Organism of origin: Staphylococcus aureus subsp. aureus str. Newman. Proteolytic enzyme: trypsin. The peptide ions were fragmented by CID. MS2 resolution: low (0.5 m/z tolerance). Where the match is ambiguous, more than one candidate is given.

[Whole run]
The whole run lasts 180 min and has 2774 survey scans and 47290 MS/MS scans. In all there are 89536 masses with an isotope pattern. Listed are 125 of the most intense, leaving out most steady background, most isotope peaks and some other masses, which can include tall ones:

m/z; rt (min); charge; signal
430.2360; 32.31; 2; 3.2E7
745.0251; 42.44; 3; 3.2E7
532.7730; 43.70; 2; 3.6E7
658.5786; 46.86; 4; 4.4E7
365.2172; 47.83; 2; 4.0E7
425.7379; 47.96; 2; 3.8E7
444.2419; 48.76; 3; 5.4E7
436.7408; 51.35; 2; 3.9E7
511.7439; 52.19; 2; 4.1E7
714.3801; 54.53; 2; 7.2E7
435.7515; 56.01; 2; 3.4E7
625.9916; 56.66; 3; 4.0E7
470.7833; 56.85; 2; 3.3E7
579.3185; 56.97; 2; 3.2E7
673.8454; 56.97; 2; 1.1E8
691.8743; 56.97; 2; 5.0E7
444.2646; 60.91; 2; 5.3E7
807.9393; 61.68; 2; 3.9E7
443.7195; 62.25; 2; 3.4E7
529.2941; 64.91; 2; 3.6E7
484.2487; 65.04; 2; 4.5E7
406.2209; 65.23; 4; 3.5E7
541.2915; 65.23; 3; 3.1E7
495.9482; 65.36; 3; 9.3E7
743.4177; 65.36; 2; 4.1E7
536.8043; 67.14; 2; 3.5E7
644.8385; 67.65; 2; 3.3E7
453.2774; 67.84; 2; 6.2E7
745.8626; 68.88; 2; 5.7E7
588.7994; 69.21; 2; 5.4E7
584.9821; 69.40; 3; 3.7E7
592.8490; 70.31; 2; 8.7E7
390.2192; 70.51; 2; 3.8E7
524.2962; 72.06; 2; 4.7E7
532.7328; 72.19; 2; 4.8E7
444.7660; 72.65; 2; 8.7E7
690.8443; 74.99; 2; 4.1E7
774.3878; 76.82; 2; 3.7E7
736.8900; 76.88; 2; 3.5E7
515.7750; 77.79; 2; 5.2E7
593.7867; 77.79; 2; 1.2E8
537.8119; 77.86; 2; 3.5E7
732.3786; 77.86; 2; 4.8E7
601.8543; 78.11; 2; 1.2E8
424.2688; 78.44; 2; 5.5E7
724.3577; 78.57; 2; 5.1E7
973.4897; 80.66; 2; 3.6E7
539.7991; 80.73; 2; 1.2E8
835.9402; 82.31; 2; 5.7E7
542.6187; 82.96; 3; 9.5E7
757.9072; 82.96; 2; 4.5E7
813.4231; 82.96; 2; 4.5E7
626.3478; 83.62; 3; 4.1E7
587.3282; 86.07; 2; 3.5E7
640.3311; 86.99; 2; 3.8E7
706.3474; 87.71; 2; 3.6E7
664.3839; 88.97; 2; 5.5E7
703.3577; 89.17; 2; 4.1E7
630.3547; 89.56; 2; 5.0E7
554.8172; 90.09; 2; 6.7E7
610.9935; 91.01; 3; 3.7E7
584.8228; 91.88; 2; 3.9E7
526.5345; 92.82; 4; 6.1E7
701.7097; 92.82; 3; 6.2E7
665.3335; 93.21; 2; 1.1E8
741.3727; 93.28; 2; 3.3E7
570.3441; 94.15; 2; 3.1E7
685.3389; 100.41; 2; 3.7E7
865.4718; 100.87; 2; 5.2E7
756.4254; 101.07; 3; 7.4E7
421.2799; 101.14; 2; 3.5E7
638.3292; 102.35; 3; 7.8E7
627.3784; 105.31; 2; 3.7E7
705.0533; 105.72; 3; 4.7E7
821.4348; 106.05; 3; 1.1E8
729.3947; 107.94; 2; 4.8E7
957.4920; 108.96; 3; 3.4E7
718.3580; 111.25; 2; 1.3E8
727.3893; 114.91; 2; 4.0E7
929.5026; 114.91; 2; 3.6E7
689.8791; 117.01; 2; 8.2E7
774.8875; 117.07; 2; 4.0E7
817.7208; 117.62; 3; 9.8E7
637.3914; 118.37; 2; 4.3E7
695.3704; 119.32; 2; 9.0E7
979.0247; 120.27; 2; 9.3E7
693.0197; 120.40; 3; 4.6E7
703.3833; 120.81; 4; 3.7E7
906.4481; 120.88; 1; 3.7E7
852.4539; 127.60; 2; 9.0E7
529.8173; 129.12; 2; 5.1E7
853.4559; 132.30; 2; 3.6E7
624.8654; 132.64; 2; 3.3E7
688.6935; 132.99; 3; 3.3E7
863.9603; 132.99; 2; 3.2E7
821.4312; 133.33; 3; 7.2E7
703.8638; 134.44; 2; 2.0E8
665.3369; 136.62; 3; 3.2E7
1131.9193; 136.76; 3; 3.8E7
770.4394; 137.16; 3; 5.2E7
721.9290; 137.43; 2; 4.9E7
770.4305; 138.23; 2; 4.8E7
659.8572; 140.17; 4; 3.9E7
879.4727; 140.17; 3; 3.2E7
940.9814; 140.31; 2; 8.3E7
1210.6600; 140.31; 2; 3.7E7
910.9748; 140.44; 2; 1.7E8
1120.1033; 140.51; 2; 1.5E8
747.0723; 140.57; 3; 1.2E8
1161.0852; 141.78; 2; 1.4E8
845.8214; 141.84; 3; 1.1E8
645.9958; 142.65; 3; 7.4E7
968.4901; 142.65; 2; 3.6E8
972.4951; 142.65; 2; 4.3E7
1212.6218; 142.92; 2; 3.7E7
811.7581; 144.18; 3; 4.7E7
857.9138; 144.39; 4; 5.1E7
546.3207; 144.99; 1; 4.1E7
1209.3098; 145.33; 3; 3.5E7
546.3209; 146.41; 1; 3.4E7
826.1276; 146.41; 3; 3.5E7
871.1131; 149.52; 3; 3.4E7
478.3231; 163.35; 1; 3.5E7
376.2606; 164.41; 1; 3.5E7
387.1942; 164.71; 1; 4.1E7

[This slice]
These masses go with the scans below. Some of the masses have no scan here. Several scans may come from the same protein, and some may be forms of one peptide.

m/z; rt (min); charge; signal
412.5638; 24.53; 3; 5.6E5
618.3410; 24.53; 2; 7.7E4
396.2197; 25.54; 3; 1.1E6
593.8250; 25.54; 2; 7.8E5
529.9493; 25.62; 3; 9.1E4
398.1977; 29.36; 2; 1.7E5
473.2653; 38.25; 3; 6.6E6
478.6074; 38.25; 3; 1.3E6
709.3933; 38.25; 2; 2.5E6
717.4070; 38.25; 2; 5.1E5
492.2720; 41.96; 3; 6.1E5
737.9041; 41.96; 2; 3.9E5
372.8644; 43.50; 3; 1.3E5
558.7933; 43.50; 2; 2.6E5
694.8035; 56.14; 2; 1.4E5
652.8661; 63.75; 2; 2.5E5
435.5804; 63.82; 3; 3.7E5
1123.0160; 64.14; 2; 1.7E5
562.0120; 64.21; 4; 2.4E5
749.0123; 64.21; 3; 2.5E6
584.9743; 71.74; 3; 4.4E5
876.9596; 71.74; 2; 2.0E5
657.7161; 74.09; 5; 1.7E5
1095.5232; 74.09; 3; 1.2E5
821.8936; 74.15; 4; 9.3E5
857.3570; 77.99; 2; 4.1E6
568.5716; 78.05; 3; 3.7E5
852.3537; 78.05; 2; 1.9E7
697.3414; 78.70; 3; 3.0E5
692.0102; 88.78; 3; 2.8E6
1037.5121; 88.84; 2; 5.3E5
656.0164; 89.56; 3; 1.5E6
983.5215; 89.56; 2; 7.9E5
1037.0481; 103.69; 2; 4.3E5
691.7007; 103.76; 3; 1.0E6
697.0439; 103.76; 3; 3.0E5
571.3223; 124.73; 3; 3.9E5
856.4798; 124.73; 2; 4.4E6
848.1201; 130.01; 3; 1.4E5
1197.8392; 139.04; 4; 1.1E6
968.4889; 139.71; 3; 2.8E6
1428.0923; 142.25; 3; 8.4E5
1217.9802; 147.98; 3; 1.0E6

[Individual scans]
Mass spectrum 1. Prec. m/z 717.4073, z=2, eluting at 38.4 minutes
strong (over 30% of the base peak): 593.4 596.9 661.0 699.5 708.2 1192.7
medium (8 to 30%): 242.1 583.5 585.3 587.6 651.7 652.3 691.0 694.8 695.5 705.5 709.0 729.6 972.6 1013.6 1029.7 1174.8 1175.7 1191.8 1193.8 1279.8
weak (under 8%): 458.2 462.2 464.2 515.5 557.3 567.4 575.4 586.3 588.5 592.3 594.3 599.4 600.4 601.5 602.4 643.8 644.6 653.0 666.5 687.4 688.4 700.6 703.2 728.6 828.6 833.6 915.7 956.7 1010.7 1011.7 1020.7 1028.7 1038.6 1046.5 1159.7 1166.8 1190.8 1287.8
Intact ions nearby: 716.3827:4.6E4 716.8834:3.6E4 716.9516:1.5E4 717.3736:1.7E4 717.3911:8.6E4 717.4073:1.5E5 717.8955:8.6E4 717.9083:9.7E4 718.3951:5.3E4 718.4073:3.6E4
Peak assignments: 593.4 [y5]; 729.6 [y6 +K(+8.01)]; 828.6 [y7 +V]; 915.7 [y8 +S]; 972.6 [y9 +G]; 1029.7 [y10 +G]; 515.5 [y10++]; 1192.7 [y11 +Y]; 596.9 [y11++]; 661.0 [y12++ +Q]; 242.1 [b2 +IQ]; 462.2 [b4 +YG]; 705.5 [b7 +GSV]; 1166.8 [b11]; 1279.8 [b12 +I]; 575.4 [y5-H2O]; 1011.7 [y10-H2O]; 1174.8 [y11-H2O]; 687.4 [b7-H2O]; 708.2 [parent-H2O++]; 594.3 [y5 M+1]; 1193.8 [y11 M+1]
Peptide: IQYGGSVK(+8.01)PNNIK(+8.01) (0.99)
Source protein: Triosephosphate isomerase (tpiA, A6QF83)

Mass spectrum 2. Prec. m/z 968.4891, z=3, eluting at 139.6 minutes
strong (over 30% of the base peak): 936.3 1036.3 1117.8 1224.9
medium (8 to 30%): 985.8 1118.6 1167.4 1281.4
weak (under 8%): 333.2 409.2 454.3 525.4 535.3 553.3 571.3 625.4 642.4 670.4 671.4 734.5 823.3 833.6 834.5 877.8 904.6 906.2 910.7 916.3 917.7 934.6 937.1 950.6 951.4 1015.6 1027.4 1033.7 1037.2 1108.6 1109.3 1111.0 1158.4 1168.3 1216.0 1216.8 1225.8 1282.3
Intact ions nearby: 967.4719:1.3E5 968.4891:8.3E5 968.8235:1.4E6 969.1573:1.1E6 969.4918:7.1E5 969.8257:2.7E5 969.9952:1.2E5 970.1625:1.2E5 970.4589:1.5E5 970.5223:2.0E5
Peak assignments: 936.3 [y16++]; 985.8 [y17++ +V]; 1036.3 [y18++ +T]; 1117.8 [y19++ +Y]; 1167.4 [y20++ +V]; 1224.9 [y21++ +D]; 1281.4 [y22++ +L]; 571.3 [b6]; 670.4 [b7 +V]; 833.6 [b8 +Y]; 1108.6 [y19-H2O++]; 553.3 [b6-H2O]; 1015.6 [b10-H2O]; 671.4 [b7 M+1]; 834.5 [b8 M+1]
Peptide: VGGELDVYTVPELEEVLTPMRQDGTR (0.90)
Source protein: Anti-sigma-B factor antagonist (rsbV, P66837)

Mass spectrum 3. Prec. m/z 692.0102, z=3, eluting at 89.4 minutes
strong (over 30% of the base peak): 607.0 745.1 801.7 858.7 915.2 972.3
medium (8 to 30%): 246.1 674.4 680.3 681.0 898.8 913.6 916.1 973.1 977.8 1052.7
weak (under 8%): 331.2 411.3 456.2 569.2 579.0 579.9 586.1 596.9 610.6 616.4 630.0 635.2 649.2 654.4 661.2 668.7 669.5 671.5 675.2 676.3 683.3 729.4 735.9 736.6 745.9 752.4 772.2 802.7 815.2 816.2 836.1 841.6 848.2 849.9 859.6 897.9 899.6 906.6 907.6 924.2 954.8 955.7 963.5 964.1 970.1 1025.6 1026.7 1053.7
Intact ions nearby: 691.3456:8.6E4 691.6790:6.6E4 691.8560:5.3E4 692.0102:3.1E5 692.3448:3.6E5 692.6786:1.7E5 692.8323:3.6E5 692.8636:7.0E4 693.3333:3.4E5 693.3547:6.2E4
Peak assignments: 680.3 [y11++]; 745.1 [y12++ +E]; 801.7 [y13++ +I]; 858.7 [y14++ +N]; 972.3 [y16++ +NL]; 569.2 [b5-NH3]; 331.2 [a3]; 246.1 [y2 or b2]; 915.2 [y15++ or b15++]
Peptide: MNLNIETTTQDKFYEVK (0.99)
Source protein: Anti-sigma-B factor antagonist (rsbV, P66837)

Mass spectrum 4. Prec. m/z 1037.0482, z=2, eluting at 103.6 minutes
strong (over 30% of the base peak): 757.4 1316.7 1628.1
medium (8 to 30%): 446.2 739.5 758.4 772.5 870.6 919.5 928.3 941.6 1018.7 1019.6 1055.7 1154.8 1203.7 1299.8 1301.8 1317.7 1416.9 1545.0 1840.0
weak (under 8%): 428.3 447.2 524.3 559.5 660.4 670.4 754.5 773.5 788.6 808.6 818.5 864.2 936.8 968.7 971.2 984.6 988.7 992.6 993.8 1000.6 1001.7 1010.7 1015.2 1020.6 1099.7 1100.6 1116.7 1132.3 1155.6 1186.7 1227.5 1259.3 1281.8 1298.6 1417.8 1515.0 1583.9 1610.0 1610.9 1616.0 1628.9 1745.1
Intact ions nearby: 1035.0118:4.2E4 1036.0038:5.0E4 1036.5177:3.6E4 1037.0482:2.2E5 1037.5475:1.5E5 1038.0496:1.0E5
Peak assignments: 446.2 [y4]; 559.5 [y5 +L]; 660.4 [y6 +T]; 757.4 [y7 +P]; 870.6 [y8 +L]; 941.6 [y9 +A]; 1055.7 [y10 +N]; 1154.8 [y11 +V]; 1301.8 [y12 +F]; 1416.9 [y13 +D]; 1545.0 [y14 +K]; 1616.0 [y15 +A]; 808.6 [y15++]; 1745.1 [y16 +E]; 772.5 [b7]; 919.5 [b8 +F]; 1018.7 [b9 +V]; 1203.7 [b11 +NA]; 1316.7 [b12 +L]; 1628.1 [b15 +PTL]; 1840.0 [b17 +PD]; 428.3 [y4-H2O]; 739.5 [y7-H2O]; 928.3 [y17-H2O++]; 754.5 [b7-H2O]; 1000.6 [b9-H2O]; 1186.7 [b11-NH3]; 1299.8 [b12-NH3]; 1610.0 [b15-H2O]; 447.2 [y4 M+1]; 758.4 [y7 M+1]; 773.5 [b7 M+1]; 1019.6 [b9 M+1]; 1155.6 [y11 M+1]; 1317.7 [b12 M+1]; 1417.8 [y13 M+1]; 1628.9 [b15 M+1]
Peptide: TVQEAKDFVNALPTLPDSK (0.99)
Source protein: Triosephosphate isomerase (tpiA, A6QF83)

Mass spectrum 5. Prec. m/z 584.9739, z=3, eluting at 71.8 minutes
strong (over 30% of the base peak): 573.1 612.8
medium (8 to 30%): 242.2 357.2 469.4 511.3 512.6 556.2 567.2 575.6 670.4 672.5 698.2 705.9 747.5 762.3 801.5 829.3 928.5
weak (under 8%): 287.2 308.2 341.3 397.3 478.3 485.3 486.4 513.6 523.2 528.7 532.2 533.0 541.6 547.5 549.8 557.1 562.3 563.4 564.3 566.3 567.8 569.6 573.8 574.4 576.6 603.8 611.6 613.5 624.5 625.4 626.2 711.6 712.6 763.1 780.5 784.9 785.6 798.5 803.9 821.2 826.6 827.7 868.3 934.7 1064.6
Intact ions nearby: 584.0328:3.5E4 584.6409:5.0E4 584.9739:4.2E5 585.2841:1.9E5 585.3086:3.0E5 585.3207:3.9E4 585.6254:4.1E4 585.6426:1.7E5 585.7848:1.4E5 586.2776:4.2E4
Peak assignments: 357.2 [y3 +ATR(+10.01)]; 486.4 [y4 +E]; 573.1 [y5 +S]; 672.5 [y6 +V]; 801.5 [y7 +E]; 469.4 [y8++ +K(+8.01)]; 612.8 [y11++ +LSS]; 670.4 [y12++ +D]; 705.9 [y13++ +A]; 762.3 [y14++ +I]; 541.6 [b10++]; 397.3 [b4-NH3]; 511.3 [b5-H2O]; 556.2 [y10++ or y5-NH3]
Peptide: QTIADLSSK(+8.01)EVSEATR(+10.01) (0.99)
Source protein: Triosephosphate isomerase (tpiA, A6QF83)

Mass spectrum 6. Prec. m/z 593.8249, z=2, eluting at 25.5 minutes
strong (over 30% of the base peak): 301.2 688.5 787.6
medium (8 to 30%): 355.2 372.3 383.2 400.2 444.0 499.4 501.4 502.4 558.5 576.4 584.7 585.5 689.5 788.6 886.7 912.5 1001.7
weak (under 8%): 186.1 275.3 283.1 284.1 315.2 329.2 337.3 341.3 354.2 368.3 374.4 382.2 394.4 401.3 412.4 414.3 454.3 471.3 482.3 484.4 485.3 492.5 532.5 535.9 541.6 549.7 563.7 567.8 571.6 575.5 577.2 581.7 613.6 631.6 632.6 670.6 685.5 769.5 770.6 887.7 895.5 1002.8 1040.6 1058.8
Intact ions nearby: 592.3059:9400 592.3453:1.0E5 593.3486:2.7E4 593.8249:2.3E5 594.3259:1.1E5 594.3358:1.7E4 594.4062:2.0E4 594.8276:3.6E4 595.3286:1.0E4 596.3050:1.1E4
Peak assignments: 275.3 [y2 +KK]; 374.4 [y3 +V]; 502.4 [y4 +Q]; 631.6 [y5 +E]; 688.5 [y6 +G]; 787.6 [y7 +V]; 394.4 [y7++]; 886.7 [y8 +V]; 444.0 [y8++]; 1001.7 [y9 +D]; 501.4 [y9++]; 558.5 [y10++ +N]; 186.1 [b2 +AN]; 301.2 [b3 +D]; 400.2 [b4 +V]; 499.4 [b5 +V]; 685.5 [b7 +GE]; 912.5 [b9 +QV]; 1040.6 [b10 +K]; 484.4 [y4-H2O]; 485.3 [y4-NH3]; 670.6 [y6-H2O]; 769.5 [y7-H2O]; 283.1 [b3-H2O]; 382.2 [b4-H2O]; 383.2 [b4-NH3]; 482.3 [b5-NH3]; 895.5 [b9-NH3]; 372.3 [a4]; 584.7 [parent-H2O++]; 401.3 [b4 M+1]; 632.6 [y5 M+1]; 689.5 [y6 M+1]; 788.6 [y7 M+1]; 887.7 [y8 M+1]; 1002.8 [y9 M+1]
Peptide: ANDVVGEQVKK (0.99)
Source protein: Triosephosphate isomerase (tpiA, A6QF83)

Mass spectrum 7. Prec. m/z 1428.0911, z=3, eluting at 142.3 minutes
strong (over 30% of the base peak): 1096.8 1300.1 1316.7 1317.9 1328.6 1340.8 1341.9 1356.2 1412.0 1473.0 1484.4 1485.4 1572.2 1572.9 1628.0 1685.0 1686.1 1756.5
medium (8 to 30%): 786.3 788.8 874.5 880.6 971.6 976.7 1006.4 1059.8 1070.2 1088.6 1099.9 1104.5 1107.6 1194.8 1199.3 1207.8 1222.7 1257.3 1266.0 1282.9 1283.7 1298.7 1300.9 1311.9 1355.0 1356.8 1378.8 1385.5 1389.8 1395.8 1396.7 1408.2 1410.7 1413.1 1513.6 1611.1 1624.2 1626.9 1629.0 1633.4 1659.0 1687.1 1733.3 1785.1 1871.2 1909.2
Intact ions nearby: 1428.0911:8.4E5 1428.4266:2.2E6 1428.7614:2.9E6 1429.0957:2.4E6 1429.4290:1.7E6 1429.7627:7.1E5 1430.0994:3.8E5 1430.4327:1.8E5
Peak assignments: 1059.8 [y10]; 1340.8 [y13 +PAI]; 1412.0 [y14 +A]; 1572.2 [y15 +C(+57.02)]; 1685.0 [y16 +I]; 1871.2 [y18 +SV]; 1328.6 [y25++]; 1316.7 [b12]; 1628.0 [b15 +PTL]; 1300.1 [b24++]; 1356.2 [b25++ +I]; 1733.3 [b32++]; 1298.7 [b12-H2O]; 1395.8 [b13-H2O]; 1341.9 [y13 M+1]; 1396.7 [b13-H2O M+1]; 1413.1 [y14 M+1]; 1629.0 [b15 M+1]
Peptide: TVQEAKDFVNALPTLPDSKEVESVIC(+57.02)APAIQLDALTTAVK (0.60)
Source protein: Triosephosphate isomerase (tpiA, A6QF83), if the peptide is right

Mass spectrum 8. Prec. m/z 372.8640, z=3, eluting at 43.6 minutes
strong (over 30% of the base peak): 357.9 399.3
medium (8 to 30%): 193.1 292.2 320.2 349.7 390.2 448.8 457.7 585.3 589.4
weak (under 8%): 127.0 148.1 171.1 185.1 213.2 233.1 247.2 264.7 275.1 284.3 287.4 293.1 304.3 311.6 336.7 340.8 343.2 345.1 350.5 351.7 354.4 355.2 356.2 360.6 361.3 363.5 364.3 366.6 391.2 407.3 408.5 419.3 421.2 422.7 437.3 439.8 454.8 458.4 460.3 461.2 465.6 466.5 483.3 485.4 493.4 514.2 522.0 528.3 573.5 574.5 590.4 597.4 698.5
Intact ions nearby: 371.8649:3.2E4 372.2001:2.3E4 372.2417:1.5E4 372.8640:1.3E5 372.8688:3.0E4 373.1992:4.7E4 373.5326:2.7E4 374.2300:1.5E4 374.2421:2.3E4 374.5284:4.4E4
Peak assignments: 264.7 [y4++]; 585.3 [y5 +G]; 349.7 [y6++ +I]; 399.3 [y7++ +V]; 448.8 [y8++ +V]; 320.2 [b2 +(+57.02)-YV]; 419.3 [b3 +V]; 589.4 [b5 +IG]; 407.3 [b7++ +HS]; 390.2 [y7-H2O++]; 193.1 [a1]; 292.2 [a2]; 590.4 [b5 M+1]
Peptide: (+57.02)-YVVIGHSER (0.85)
Source protein: Triosephosphate isomerase (tpiA, A6QF83)

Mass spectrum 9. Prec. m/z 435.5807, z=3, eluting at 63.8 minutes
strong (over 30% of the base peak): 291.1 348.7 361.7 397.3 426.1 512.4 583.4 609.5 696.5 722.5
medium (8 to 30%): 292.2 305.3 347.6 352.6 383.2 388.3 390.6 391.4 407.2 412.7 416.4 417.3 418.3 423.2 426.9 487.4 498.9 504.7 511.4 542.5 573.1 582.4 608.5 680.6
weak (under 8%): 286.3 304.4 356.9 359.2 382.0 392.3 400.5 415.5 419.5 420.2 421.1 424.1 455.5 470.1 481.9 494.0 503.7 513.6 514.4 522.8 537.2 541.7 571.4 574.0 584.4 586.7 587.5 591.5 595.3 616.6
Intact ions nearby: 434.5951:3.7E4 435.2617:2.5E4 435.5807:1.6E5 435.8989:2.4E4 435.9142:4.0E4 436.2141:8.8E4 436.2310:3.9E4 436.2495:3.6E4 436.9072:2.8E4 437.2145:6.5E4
Peak assignments: 512.4 [y4]; 583.4 [y5 +A]; 696.5 [y6 +I]; 348.7 [y6++]; 504.7 [y9++ +TPI]; 609.5 [b5]; 305.3 [b5++]; 722.5 [b6 +I]; 361.7 [b6++]; 397.3 [b7++ +A]; 426.1 [b8++ +G]; 513.6 [y4 M+1]; 584.4 [y5 M+1]
Peptide: MR(+10.01)TPIIAGNWK(+8.01) (0.98)
Source protein: Triosephosphate isomerase (tpiA, A6QF83)

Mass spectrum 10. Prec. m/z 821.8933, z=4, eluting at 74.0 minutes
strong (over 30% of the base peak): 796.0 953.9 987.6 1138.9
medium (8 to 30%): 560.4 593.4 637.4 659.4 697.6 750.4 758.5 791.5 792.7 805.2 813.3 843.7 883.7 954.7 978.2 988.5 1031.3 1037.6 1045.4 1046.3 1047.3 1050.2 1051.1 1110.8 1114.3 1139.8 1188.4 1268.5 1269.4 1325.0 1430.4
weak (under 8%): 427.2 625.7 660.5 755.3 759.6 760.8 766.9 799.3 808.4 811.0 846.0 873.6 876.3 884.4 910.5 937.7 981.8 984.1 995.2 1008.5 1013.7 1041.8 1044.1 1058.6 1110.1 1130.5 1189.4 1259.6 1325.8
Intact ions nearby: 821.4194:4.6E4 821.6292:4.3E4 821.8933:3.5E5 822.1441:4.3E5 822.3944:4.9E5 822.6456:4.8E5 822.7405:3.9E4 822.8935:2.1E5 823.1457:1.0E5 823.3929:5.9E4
Peak assignments: 560.4 [y5]; 659.4 [y6 +V]; 758.5 [y7 +V]; 873.6 [y8 +D]; 987.6 [y9 +N]; 1058.6 [y10 +A]; 937.7 [y17++]; 995.2 [y18++ +D]; 1045.4 [y19++ +T]; 1110.1 [y20++ +E]; 1138.9 [y21++ +G]; 1188.4 [y22++ +V]; 1268.5 [y23++ +C(+57.02)]; 1325.0 [y24++ +I]; 883.7 [y24+++]; 953.9 [y26+++ +PI]; 427.2 [b4]; 637.4 [b6 +PI]; 750.4 [b7 +I]; 910.5 [b8 +C(+57.02)]; 978.2 [b17++]; 1114.3 [b20++ +SGK]; 697.6 [y19+++ or b13-H2O++]; 1050.2 [b19++ or y29+++]; 660.5 [y6 M+1]; 759.6 [y7 M+1]; 988.5 [y9 M+1]
Peptide: HGMTPIIC(+57.02)VGETDEERESGKANDVVGEQVK (0.99)
Source protein: Triosephosphate isomerase (tpiA, A6QF83)

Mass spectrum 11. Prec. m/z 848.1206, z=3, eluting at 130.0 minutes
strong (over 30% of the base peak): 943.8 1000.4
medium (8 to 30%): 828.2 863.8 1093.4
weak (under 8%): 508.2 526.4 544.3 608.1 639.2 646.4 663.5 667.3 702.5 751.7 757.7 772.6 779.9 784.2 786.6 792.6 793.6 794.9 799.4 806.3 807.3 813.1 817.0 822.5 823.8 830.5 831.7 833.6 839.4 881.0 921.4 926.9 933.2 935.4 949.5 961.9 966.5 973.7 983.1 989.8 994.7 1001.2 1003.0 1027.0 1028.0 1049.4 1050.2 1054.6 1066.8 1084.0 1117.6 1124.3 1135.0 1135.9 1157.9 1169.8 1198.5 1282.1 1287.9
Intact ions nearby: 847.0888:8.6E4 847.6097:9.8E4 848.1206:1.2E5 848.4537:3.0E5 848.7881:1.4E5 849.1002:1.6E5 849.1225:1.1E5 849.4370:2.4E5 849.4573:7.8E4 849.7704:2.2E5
Peak assignments: 828.2 [y16++]; 863.8 [y17++ +A]; 943.8 [y18++ +C(+57.02)]; 1000.4 [y19++ +I]; 1093.4 [y21++ +SV]; 544.3 [b5]
Peptide: EVESVIC(+57.02)APAIQLDALTTAVKEGK (0.90)
Source protein: Triosephosphate isomerase (tpiA, A6QF83)

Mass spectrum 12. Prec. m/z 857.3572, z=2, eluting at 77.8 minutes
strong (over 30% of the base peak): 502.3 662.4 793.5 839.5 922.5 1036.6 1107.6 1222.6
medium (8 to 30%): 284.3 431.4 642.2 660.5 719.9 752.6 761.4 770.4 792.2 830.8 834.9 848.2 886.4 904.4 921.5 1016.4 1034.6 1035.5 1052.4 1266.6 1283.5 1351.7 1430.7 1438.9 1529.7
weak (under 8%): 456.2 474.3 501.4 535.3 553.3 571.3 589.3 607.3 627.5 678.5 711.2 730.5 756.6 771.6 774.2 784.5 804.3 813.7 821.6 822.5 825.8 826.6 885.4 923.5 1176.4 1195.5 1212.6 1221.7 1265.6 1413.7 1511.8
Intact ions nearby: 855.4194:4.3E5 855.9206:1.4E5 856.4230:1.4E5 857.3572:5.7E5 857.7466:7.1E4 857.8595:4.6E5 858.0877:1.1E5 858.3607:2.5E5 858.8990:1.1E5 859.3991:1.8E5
Peak assignments: 284.3 [y2 +VR(+10.01)]; 431.4 [y3 +F]; 502.3 [y4 +A]; 662.4 [y5 +C(+57.02)]; 793.5 [y6 +M]; 922.5 [y7 +E]; 1036.6 [y8 +N]; 1107.6 [y9 +A]; 1222.6 [y10 +D]; 1351.7 [y11 +E]; 1438.9 [y12 +S]; 719.9 [y12++]; 770.4 [y13++ +T]; 607.3 [b6]; 678.5 [b7 +A]; 921.5 [b9 +NE]; 1052.4 [b10 +M]; 1212.6 [b11 +C(+57.02)]; 1283.5 [b12 +A]; 1430.7 [b13 +F]; 1529.7 [b14 +V]; 761.4 [y13-H2O++]; 474.3 [b5-H2O]; 589.3 [b6-H2O]; 904.4 [b9-NH3]; 1034.6 [b10-H2O]; 1035.5 [b10-NH3]; 1195.5 [b11-NH3]; 1265.6 [b12-H2O]; 1266.6 [b12-NH3]; 1413.7 [b13-NH3]; 923.5 [y7 M+1]
Peptide: SSTSEDANEMC(+57.02)AFVR(+10.01) (0.99)
Source protein: Triosephosphate isomerase (tpiA, A6QF83)

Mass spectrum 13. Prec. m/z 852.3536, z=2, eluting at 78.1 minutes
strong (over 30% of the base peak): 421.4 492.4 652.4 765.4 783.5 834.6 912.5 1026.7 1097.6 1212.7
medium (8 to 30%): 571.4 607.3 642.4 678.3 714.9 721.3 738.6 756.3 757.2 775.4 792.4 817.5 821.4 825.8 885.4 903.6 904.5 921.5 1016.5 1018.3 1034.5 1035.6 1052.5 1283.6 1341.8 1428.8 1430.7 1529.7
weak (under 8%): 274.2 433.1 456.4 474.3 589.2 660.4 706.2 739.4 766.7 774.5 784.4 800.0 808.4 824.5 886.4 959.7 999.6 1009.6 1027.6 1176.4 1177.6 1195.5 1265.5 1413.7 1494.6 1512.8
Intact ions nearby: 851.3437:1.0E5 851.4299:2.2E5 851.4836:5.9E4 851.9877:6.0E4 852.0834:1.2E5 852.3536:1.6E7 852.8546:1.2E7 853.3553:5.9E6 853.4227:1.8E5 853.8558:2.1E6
Compared with scan 12, this peptide measures about 10.01 Da lighter. The peaks in common include scan 12's b6, b7, b9, b10, b12 and b13. Shifted by that mass: scan 12's y2 to 274.2, y3 to 421.4, y4 to 492.4, y5 to 652.4, y6 to 783.5.
Peak assignments: 274.2 [y2 +VR]; 421.4 [y3 +F]; 492.4 [y4 +A]; 652.4 [y5 +C(+57.02)]; 783.5 [y6 +M]; 912.5 [y7 +E]; 1026.7 [y8 +N]; 1097.6 [y9 +A]; 1212.7 [y10 +D]; 1341.8 [y11 +E]; 1428.8 [y12 +S]; 714.9 [y12++]; 607.3 [b6]; 678.3 [b7 +A]; 792.4 [b8 +N]; 921.5 [b9 +E]; 1052.5 [b10 +M]; 1283.6 [b12 +C(+57.02)A]; 1430.7 [b13 +F]; 1009.6 [y8-NH3]; 800.0 [y14-H2O++]; 474.3 [b5-H2O]; 589.2 [b6-H2O]; 660.4 [b7-H2O]; 774.5 [b8-H2O]; 775.4 [b8-NH3]; 1034.5 [b10-H2O]; 1265.5 [b12-H2O]; 1413.7 [b13-NH3]; 765.4 [y6-H2O or y13++]; 1529.7 [b14 or y13]; 784.4 [y6 M+1]; 1027.6 [y8 M+1]
Peptide: SSTSEDANEMC(+57.02)AFVR (0.99)
Source protein: Triosephosphate isomerase (tpiA, A6QF83)

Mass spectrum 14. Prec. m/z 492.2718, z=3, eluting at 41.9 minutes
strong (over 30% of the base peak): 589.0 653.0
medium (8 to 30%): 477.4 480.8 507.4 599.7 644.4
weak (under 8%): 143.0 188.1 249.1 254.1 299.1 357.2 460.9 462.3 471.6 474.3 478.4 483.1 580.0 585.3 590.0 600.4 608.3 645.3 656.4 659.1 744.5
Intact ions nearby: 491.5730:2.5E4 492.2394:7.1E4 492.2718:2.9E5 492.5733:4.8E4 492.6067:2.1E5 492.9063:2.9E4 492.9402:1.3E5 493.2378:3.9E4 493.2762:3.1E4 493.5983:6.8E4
Peak assignments: 585.3 [y5]; 507.4 [y10++]; 589.0 [y11++ +Y]; 653.0 [y12++ +Q]; 299.1 [b2 +(+57.02)-IQ]; 462.3 [b3 +Y]; 580.0 [y11-H2O++]; 143.0 [a1]; 599.7 [b11-NH3++ or b11-H2O++]
Peptide: (+57.02)-IQYGGSVKPNNIK (0.85)
Source protein: Triosephosphate isomerase (tpiA, A6QF83)

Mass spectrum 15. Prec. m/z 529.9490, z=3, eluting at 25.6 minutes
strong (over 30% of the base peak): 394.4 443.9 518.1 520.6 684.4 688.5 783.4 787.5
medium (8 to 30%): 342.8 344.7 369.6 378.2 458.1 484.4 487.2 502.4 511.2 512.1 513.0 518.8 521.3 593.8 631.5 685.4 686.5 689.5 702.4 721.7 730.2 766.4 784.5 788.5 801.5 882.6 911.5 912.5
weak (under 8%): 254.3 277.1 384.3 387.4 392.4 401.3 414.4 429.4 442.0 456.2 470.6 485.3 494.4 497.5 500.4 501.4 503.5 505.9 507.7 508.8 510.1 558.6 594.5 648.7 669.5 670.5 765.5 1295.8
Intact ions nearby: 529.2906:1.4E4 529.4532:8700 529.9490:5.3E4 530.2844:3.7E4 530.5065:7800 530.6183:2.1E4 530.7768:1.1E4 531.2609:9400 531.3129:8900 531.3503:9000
Against scan 6, this peptide measures about 401.19 Da heavier. Shared peaks include that scan's y4, y5, y6, y7, y7++, y8++, y9++ and y10++. Moved by the same mass: that scan's b3 to 702.4 (b7 here), b4 to 801.5 (b8 here).
Peak assignments: 502.4 [y4]; 631.5 [y5 +E]; 688.5 [y6 +G]; 344.7 [y6++]; 787.5 [y7 +V]; 394.4 [y7++]; 443.9 [y8++ +V]; 501.4 [y9++ +D]; 558.6 [y10++ +N]; 593.8 [y11++ +A]; 686.5 [y13++ +GK]; 458.1 [y13+++]; 730.2 [y14++ +S]; 487.2 [y14+++]; 702.4 [b7]; 801.5 [b8 +V]; 401.3 [b8++]; 721.7 [b14++]; 484.4 [y4-H2O]; 670.5 [y6-H2O]; 384.3 [b4-H2O]; 456.2 [b5-NH3]; 684.4 [b7-H2O]; 342.8 [b7-H2O++]; 783.4 [b8-H2O]; 392.4 [b8-H2O++]; 882.6 [b9-H2O]; 442.0 [b9-H2O++]; 685.4 [b7-H2O M+1]; 689.5 [y6 M+1]; 784.5 [b8-H2O M+1]; 788.5 [y7 M+1]
Peptide: ESGKANDVVGEQVKK (0.99)
Source protein: Triosephosphate isomerase (tpiA, A6QF83)

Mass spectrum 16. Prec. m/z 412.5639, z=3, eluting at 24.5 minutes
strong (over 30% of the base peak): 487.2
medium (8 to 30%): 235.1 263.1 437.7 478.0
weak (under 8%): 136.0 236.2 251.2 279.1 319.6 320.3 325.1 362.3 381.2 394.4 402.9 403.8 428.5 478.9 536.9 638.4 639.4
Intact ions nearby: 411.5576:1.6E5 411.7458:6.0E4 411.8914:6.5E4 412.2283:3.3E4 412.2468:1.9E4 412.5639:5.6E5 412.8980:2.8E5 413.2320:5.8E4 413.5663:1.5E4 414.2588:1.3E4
Peak assignments: 381.2 [y6++]; 437.7 [y7++ +I]; 487.2 [y8++ +V]; 536.9 [y9++ +V]; 263.1 [b2 +YV]; 235.1 [a2]
Peptide: YVVIGHSER(+10.01)R(+10.01) (0.85)
Source protein: Triosephosphate isomerase (tpiA, A6QF83)

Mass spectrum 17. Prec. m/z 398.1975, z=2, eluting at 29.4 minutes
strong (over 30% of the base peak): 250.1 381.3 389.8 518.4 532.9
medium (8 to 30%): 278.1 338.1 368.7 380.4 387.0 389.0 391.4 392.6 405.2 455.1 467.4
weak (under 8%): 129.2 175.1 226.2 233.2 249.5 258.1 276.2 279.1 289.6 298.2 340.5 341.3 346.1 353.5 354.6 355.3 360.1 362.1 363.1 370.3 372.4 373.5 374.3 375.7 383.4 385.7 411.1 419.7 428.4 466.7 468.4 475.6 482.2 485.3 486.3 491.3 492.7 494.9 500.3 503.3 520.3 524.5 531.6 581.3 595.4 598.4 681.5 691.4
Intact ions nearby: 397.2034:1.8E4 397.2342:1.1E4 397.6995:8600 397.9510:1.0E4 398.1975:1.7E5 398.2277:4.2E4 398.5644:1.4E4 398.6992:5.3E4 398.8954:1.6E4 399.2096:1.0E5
Peak assignments: 276.2 [y2 +EK]; 391.4 [y3 +D]; 595.4 [y5 +GF]; 405.2 [b4]; 129.2 [y1-H2O]; 691.4 [y6-NH3]; 389.0 [parent-H2O++]
Peptide: SIGFDEK (0.45)
Source protein: ATP-dependent DNA helicase RecQ (NWMN_1390, A0A0H3KGL0), if the peptide is right

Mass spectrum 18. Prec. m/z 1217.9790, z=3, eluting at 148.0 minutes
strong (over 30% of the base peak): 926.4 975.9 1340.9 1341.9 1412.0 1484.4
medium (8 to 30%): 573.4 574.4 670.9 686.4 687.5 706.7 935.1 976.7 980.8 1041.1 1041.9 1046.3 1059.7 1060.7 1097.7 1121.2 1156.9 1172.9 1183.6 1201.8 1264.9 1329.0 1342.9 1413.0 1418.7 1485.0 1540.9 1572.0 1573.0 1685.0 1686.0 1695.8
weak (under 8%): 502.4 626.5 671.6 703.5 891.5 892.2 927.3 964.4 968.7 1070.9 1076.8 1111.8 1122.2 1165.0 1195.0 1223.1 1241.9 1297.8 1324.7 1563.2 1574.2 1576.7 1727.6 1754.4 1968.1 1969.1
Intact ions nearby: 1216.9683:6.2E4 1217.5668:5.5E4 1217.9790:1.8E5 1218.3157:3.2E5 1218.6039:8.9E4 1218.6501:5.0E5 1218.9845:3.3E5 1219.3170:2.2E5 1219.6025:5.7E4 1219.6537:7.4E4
Peak assignments: 703.5 [y7]; 1059.7 [y10 +QLD]; 1172.9 [y11 +I]; 1340.9 [y13 +PA]; 670.9 [y13++]; 1412.0 [y14 +A]; 706.7 [y14++]; 1572.0 [y15 +C(+57.02)]; 1685.0 [y16 +I]; 573.4 [b5]; 686.4 [b6 +L]; 891.5 [b16++]; 935.1 [b17++ +S]; 1968.1 [b18 +V]; 1041.1 [b19++ +I]; 1121.2 [b20++ +C(+57.02)]; 1156.9 [b21++ +A]; 1076.8 [b10-H2O]; 975.9 [b18-H2O++]; 574.4 [b5 M+1]; 687.5 [b6 M+1]; 1341.9 [y13 M+1]; 1413.0 [y14 M+1]; 1573.0 [y15 M+1]; 1969.1 [b18 M+1]
Peptide: (+26.02)-DFVNALPTLPDSKEVESVIC(+57.02)APAIQLDALTTAVK (0.30)
Source protein: Triosephosphate isomerase (tpiA, A6QF83), if the peptide is right

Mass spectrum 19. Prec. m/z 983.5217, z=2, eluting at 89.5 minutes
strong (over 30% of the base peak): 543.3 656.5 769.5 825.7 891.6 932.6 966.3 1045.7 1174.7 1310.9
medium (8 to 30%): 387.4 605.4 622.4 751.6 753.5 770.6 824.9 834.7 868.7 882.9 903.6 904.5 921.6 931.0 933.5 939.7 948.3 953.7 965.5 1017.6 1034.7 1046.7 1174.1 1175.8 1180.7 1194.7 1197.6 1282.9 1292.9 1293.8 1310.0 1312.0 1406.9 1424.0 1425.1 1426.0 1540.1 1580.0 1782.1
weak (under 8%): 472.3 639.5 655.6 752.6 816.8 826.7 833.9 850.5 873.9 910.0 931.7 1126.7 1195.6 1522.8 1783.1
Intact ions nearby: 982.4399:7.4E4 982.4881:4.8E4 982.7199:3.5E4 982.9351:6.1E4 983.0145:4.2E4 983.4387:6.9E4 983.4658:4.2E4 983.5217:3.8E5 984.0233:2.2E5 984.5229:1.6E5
Peak assignments: 387.4 [y3 +SDR(+10.01)]; 543.3 [y5 +GV]; 769.5 [y7 +IL]; 932.6 [y8 +Y]; 1045.7 [y9 +L]; 1174.7 [y10 +E]; 1310.9 [y11 +K(+8.01)]; 1426.0 [y12 +D]; 1540.1 [y13 +N]; 834.7 [y14++ +Q]; 948.3 [y16++ +LN]; 921.6 [b8]; 1034.7 [b9 +L]; 1197.6 [b10 +Y]; 1424.0 [b12 +IL]; 1580.0 [b14 +GV]; 751.6 [y7-H2O]; 1522.8 [y13-NH3]; 903.6 [b8-H2O]; 904.5 [b8-NH3]; 1017.6 [b9-NH3]; 1180.7 [b10-NH3]; 1293.8 [b11-NH3]; 1406.9 [b12-NH3]; 656.5 [y6 or b6]; 891.6 [y15++ or b16++]; 1292.9 [y11-H2O or b11-H2O]; 1782.1 [y15 or b16]; 933.5 [y8 M+1]; 1046.7 [y9 M+1]; 1175.8 [y10 M+1]; 1312.0 [y11 M+1]; 1425.1 [b12 M+1]
Peptide: ALNQNDK(+8.01)ELYILGVSDR(+10.01) (0.99)
Source protein: Anti-sigma-B factor antagonist (rsbV, P66837)

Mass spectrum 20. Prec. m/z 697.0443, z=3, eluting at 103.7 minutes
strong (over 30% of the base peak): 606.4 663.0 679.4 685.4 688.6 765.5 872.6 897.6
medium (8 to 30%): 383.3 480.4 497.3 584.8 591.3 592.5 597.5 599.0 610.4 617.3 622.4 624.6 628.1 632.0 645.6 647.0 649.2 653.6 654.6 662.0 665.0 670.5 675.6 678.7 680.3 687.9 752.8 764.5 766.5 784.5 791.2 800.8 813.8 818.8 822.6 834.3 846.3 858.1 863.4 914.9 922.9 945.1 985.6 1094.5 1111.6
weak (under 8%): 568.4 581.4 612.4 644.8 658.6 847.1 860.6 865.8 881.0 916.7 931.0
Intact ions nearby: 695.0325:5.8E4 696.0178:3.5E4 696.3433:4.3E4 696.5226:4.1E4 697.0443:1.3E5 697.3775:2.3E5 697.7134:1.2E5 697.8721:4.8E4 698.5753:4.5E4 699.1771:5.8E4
Peak assignments: nothing assigned
Peptide: no reliable match

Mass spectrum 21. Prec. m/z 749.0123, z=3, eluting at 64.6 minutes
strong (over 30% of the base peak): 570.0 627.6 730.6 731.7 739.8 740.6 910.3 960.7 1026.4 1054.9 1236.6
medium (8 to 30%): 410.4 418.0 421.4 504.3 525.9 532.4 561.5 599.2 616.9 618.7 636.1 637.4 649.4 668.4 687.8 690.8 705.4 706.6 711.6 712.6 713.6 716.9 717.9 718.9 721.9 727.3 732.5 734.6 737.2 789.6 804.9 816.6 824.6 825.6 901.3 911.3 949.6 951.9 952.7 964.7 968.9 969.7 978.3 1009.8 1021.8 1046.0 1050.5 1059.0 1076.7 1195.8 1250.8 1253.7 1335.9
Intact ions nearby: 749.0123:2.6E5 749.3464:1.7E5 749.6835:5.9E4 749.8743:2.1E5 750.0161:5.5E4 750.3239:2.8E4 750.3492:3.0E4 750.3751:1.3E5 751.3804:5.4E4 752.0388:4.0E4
Compared with scan 10, this peptide measures about 1039.53 Da lighter. Recurring here: scan 10's b6 and b17++. Moved by the same mass, divided by the ion's charge: that scan's y19++ to 525.9 (y9++ here), y21++ to 618.7 (y11++ here), y22++ to 668.4 (y12++ here), y24++ to 804.9 (y14++ here).
Peak assignments: 705.4 [y6]; 949.6 [y8 +DE]; 1050.5 [y9 +T]; 525.9 [y9++]; 1236.6 [y11 +GE]; 618.7 [y11++]; 668.4 [y12++ +V]; 804.9 [y14++ +IC(+57.02)]; 960.7 [y17++ +TPI]; 1026.4 [y18++ +M]; 1054.9 [y19++ +G]; 637.4 [b6]; 706.6 [b13++]; 978.3 [b17++]; 1021.8 [b18++ +S]; 910.3 [y16++ or b8]
Peptide: HGMTPIIC(+57.02)VGETDEERESGK (0.99)
Source protein: Triosephosphate isomerase (tpiA, A6QF83)

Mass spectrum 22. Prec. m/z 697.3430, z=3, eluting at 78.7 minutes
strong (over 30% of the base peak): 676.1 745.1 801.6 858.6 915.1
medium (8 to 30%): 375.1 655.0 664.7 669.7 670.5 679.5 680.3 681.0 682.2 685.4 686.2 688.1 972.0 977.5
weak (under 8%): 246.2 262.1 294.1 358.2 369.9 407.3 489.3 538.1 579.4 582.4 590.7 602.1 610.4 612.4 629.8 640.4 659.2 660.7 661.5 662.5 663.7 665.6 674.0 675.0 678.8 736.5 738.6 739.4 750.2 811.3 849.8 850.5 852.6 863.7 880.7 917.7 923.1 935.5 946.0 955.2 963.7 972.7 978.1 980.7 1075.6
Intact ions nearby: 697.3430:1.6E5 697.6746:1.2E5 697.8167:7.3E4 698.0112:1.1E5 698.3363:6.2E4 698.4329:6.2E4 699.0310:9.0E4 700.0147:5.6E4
Against scan 3, this peptide measures about 16.00 Da heavier. Recurring here: that scan's y11++, y12++, y13++ and y16++.
Peak assignments: 246.2 [y2 +VK]; 538.1 [y4 +YE]; 685.4 [y5 +F]; 579.4 [y9++]; 629.8 [y10++ +T]; 680.3 [y11++ +T]; 745.1 [y12++ +E]; 801.6 [y13++ +I]; 915.1 [y15++ +LN]; 972.0 [y16++ +N]; 262.1 [b2 +M(+15.99)N]; 489.3 [b4 +LN]; 602.1 [b5 +I]; 923.1 [b15++]; 375.1 [y3 or b3]; 858.6 [y14++ or b14++]
Peptide: M(+15.99)NLNIETTTQDKFYEVK (0.99)
Source protein: Anti-sigma-B factor antagonist (rsbV, P66837)

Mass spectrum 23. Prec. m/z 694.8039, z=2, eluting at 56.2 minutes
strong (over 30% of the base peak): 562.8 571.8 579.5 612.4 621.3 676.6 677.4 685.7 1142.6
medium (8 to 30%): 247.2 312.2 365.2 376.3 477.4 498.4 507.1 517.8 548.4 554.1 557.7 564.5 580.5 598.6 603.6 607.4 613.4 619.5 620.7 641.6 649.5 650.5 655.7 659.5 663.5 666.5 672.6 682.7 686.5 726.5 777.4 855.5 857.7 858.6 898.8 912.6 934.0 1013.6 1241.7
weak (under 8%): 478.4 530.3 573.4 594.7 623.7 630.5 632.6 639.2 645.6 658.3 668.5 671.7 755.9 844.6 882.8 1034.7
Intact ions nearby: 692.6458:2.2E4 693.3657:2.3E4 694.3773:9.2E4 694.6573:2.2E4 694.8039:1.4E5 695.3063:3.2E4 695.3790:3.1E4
Peak assignments: 247.2 [y2 +VE]; 477.4 [y4 +TE]; 663.5 [y6 +EG]; 777.4 [y7 +N]; 612.4 [b5]; 726.5 [b6 +N]; 855.5 [b7 +E]; 912.6 [b8 +G]; 1142.6 [b10 +TE]; 1241.7 [b11 +V]; 621.3 [b11++]; 376.3 [b3 or y3]; 571.8 [b10++ or y10-H2O++]; 1013.6 [y9 or b9]; 685.7 [parent-H2O++]; 613.4 [b5 M+1]
Peptide: DLM(+15.99)HVNEGTEVE (0.98)
Source protein: Anti-sigma-B factor antagonist (rsbV, P66837)

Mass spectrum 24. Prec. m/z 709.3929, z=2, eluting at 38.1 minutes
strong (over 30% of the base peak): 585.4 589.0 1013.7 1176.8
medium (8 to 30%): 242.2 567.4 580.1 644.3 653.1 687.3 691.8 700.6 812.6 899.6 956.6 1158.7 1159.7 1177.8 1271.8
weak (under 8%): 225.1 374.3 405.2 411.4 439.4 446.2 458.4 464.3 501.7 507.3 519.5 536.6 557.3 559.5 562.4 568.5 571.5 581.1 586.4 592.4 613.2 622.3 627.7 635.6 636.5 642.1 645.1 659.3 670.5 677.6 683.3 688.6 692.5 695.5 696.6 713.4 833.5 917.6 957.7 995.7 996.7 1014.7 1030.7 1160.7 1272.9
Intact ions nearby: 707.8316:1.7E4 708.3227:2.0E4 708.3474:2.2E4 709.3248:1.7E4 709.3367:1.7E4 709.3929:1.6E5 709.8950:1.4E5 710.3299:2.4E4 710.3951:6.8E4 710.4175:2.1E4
Relative to scan 14, this peptide measures about 57.02 Da lighter. The peaks in common include scan 14's y5, y11++ and y12++. Moved by the same mass: that scan's b2 to 242.2, b3 to 405.2.
Peak assignments: 374.3 [y3 +NIK]; 585.4 [y5 +PN]; 713.4 [y6 +K]; 812.6 [y7 +V]; 899.6 [y8 +S]; 956.6 [y9 +G]; 1013.7 [y10 +G]; 1176.8 [y11 +Y]; 589.0 [y11++]; 653.1 [y12++ +Q]; 242.2 [b2 +IQ]; 405.2 [b3 +Y]; 519.5 [b5 +GG]; 833.5 [b8 +SVK]; 1158.7 [b11 +PNN]; 1271.8 [b12 +I]; 567.4 [y5-H2O]; 695.5 [y6-H2O]; 995.7 [y10-H2O]; 996.7 [y10-NH3]; 580.1 [b11++ or y11-H2O++]; 700.6 [parent-H2O++]; 586.4 [y5 M+1]; 957.7 [y9 M+1]; 1014.7 [y10 M+1]; 1177.8 [y11 M+1]; 1272.9 [b12 M+1]
Peptide: IQYGGSVKPNNIK (0.99)
Source protein: Triosephosphate isomerase (tpiA, A6QF83)

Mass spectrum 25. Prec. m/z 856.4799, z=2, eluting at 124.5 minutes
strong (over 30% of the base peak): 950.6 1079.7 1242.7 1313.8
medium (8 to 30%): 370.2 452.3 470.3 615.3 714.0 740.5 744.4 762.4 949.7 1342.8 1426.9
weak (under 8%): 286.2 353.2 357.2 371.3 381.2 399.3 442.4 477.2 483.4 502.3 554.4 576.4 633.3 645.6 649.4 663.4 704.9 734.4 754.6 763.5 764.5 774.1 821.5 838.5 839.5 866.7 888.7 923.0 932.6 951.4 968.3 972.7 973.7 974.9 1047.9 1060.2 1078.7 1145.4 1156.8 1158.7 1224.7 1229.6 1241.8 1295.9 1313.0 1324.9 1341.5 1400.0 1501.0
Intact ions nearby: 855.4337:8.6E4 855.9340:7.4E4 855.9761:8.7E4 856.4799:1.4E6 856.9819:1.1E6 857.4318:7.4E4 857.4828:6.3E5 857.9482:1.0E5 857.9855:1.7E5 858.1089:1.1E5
Peak assignments: 370.2 [y4]; 483.4 [y5 +I]; 554.4 [y6 +A]; 740.5 [y7 +W]; 950.6 [y9 +PI]; 1079.7 [y10 +E]; 1242.7 [y11 +Y]; 1313.8 [y12 +A]; 1426.9 [y13 +I]; 714.0 [y13++]; 286.2 [b3 +SVV]; 399.3 [b4 +I]; 470.3 [b5 +A]; 633.3 [b6 +Y]; 762.4 [b7 +E]; 972.7 [b9 +PI]; 1158.7 [b10 +W]; 1229.6 [b11 +A]; 1342.8 [b12 +I]; 1400.0 [b13 +G]; 353.2 [y4-NH3]; 932.6 [y9-H2O]; 1224.7 [y11-H2O]; 1295.9 [y12-H2O]; 754.6 [y14-H2O++]; 381.2 [b4-H2O]; 452.3 [b5-H2O]; 615.3 [b6-H2O]; 744.4 [b7-H2O]; 1324.9 [b12-H2O]; 442.4 [a5]; 951.4 [y9 M+1]; 973.7 [b9 M+1]
Peptide: SVVIAYEPIWAIGTGK(+8.01) (0.99)
Source protein: Triosephosphate isomerase (tpiA, A6QF83)

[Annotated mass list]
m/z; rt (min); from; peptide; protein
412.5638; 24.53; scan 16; YVVIGHSER(+10.01)R(+10.01); tpiA
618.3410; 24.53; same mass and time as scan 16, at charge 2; YVVIGHSER(+10.01)R(+10.01); tpiA
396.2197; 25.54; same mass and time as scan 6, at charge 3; ANDVVGEQVKK; tpiA
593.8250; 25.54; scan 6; ANDVVGEQVKK; tpiA
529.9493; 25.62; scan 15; ESGKANDVVGEQVKK; tpiA
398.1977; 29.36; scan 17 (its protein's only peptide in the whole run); SIGFDEK (only a guess); ATP-dependent DNA helicase RecQ (A0A0H3KGL0), if the peptide is right (rests on one peptide)
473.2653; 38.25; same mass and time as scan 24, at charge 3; IQYGGSVKPNNIK; tpiA
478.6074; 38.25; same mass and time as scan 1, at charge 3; IQYGGSVK(+8.01)PNNIK(+8.01); tpiA
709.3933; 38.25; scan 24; IQYGGSVKPNNIK; tpiA
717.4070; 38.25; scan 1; IQYGGSVK(+8.01)PNNIK(+8.01); tpiA
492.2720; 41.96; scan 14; (+57.02)-IQYGGSVKPNNIK; tpiA
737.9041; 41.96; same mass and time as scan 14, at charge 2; (+57.02)-IQYGGSVKPNNIK; tpiA
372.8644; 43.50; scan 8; (+57.02)-YVVIGHSER; tpiA
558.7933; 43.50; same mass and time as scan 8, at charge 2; (+57.02)-YVVIGHSER; tpiA
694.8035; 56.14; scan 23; DLM(+15.99)HVNEGTEVE; rsbV
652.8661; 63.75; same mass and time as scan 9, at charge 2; MR(+10.01)TPIIAGNWK(+8.01); tpiA
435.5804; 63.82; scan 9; MR(+10.01)TPIIAGNWK(+8.01); tpiA
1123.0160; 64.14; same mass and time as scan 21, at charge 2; HGMTPIIC(+57.02)VGETDEERESGK; tpiA
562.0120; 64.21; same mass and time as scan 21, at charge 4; HGMTPIIC(+57.02)VGETDEERESGK; tpiA
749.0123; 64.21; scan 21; HGMTPIIC(+57.02)VGETDEERESGK; tpiA
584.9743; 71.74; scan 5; QTIADLSSK(+8.01)EVSEATR(+10.01); tpiA
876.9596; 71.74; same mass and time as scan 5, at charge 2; QTIADLSSK(+8.01)EVSEATR(+10.01); tpiA
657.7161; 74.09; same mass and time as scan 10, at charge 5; HGMTPIIC(+57.02)VGETDEERESGKANDVVGEQVK; tpiA
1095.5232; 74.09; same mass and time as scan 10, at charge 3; HGMTPIIC(+57.02)VGETDEERESGKANDVVGEQVK; tpiA
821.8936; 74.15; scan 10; HGMTPIIC(+57.02)VGETDEERESGKANDVVGEQVK; tpiA
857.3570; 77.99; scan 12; SSTSEDANEMC(+57.02)AFVR(+10.01); tpiA
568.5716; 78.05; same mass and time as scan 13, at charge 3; SSTSEDANEMC(+57.02)AFVR; tpiA
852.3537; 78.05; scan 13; SSTSEDANEMC(+57.02)AFVR; tpiA
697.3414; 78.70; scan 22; M(+15.99)NLNIETTTQDKFYEVK; rsbV
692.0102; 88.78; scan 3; MNLNIETTTQDKFYEVK; rsbV
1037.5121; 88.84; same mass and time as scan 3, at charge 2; MNLNIETTTQDKFYEVK; rsbV
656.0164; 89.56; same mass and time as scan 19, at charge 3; ALNQNDK(+8.01)ELYILGVSDR(+10.01); rsbV
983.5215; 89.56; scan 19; ALNQNDK(+8.01)ELYILGVSDR(+10.01); rsbV
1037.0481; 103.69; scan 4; TVQEAKDFVNALPTLPDSK; tpiA
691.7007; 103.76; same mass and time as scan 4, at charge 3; TVQEAKDFVNALPTLPDSK; tpiA
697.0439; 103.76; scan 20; no label; -
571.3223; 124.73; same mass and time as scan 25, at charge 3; SVVIAYEPIWAIGTGK(+8.01); tpiA
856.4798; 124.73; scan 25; SVVIAYEPIWAIGTGK(+8.01); tpiA
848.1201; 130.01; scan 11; EVESVIC(+57.02)APAIQLDALTTAVKEGK; tpiA
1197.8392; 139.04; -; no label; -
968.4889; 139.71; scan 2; VGGELDVYTVPELEEVLTPMRQDGTR; rsbV
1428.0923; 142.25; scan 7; TVQEAKDFVNALPTLPDSKEVESVIC(+57.02)APAIQLDALTTAVK (uncertain); tpiA, if the peptide is right
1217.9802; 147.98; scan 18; (+26.02)-DFVNALPTLPDSKEVESVIC(+57.02)APAIQLDALTTAVK (only a guess); tpiA, if the peptide is right

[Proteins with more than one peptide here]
- Scans 1, 4, 5, 6, 8, 9, 10, 11, 12, 13, 14, 15, 16, 21, 24 and 25: 13 peptides of Triosephosphate isomerase (tpiA, A6QF83). These scans cover residues 1-11, 15-57, 92-101, 121-151 and 163-222 of its 253 residues. Scans 7 and 18 may belong here too.
- Scans 2, 3, 19, 22 and 23: 4 peptides of Anti-sigma-B factor antagonist (rsbV, P66837). These scans cover residues 1-43, 69-85 and 97-108 of its 108 residues.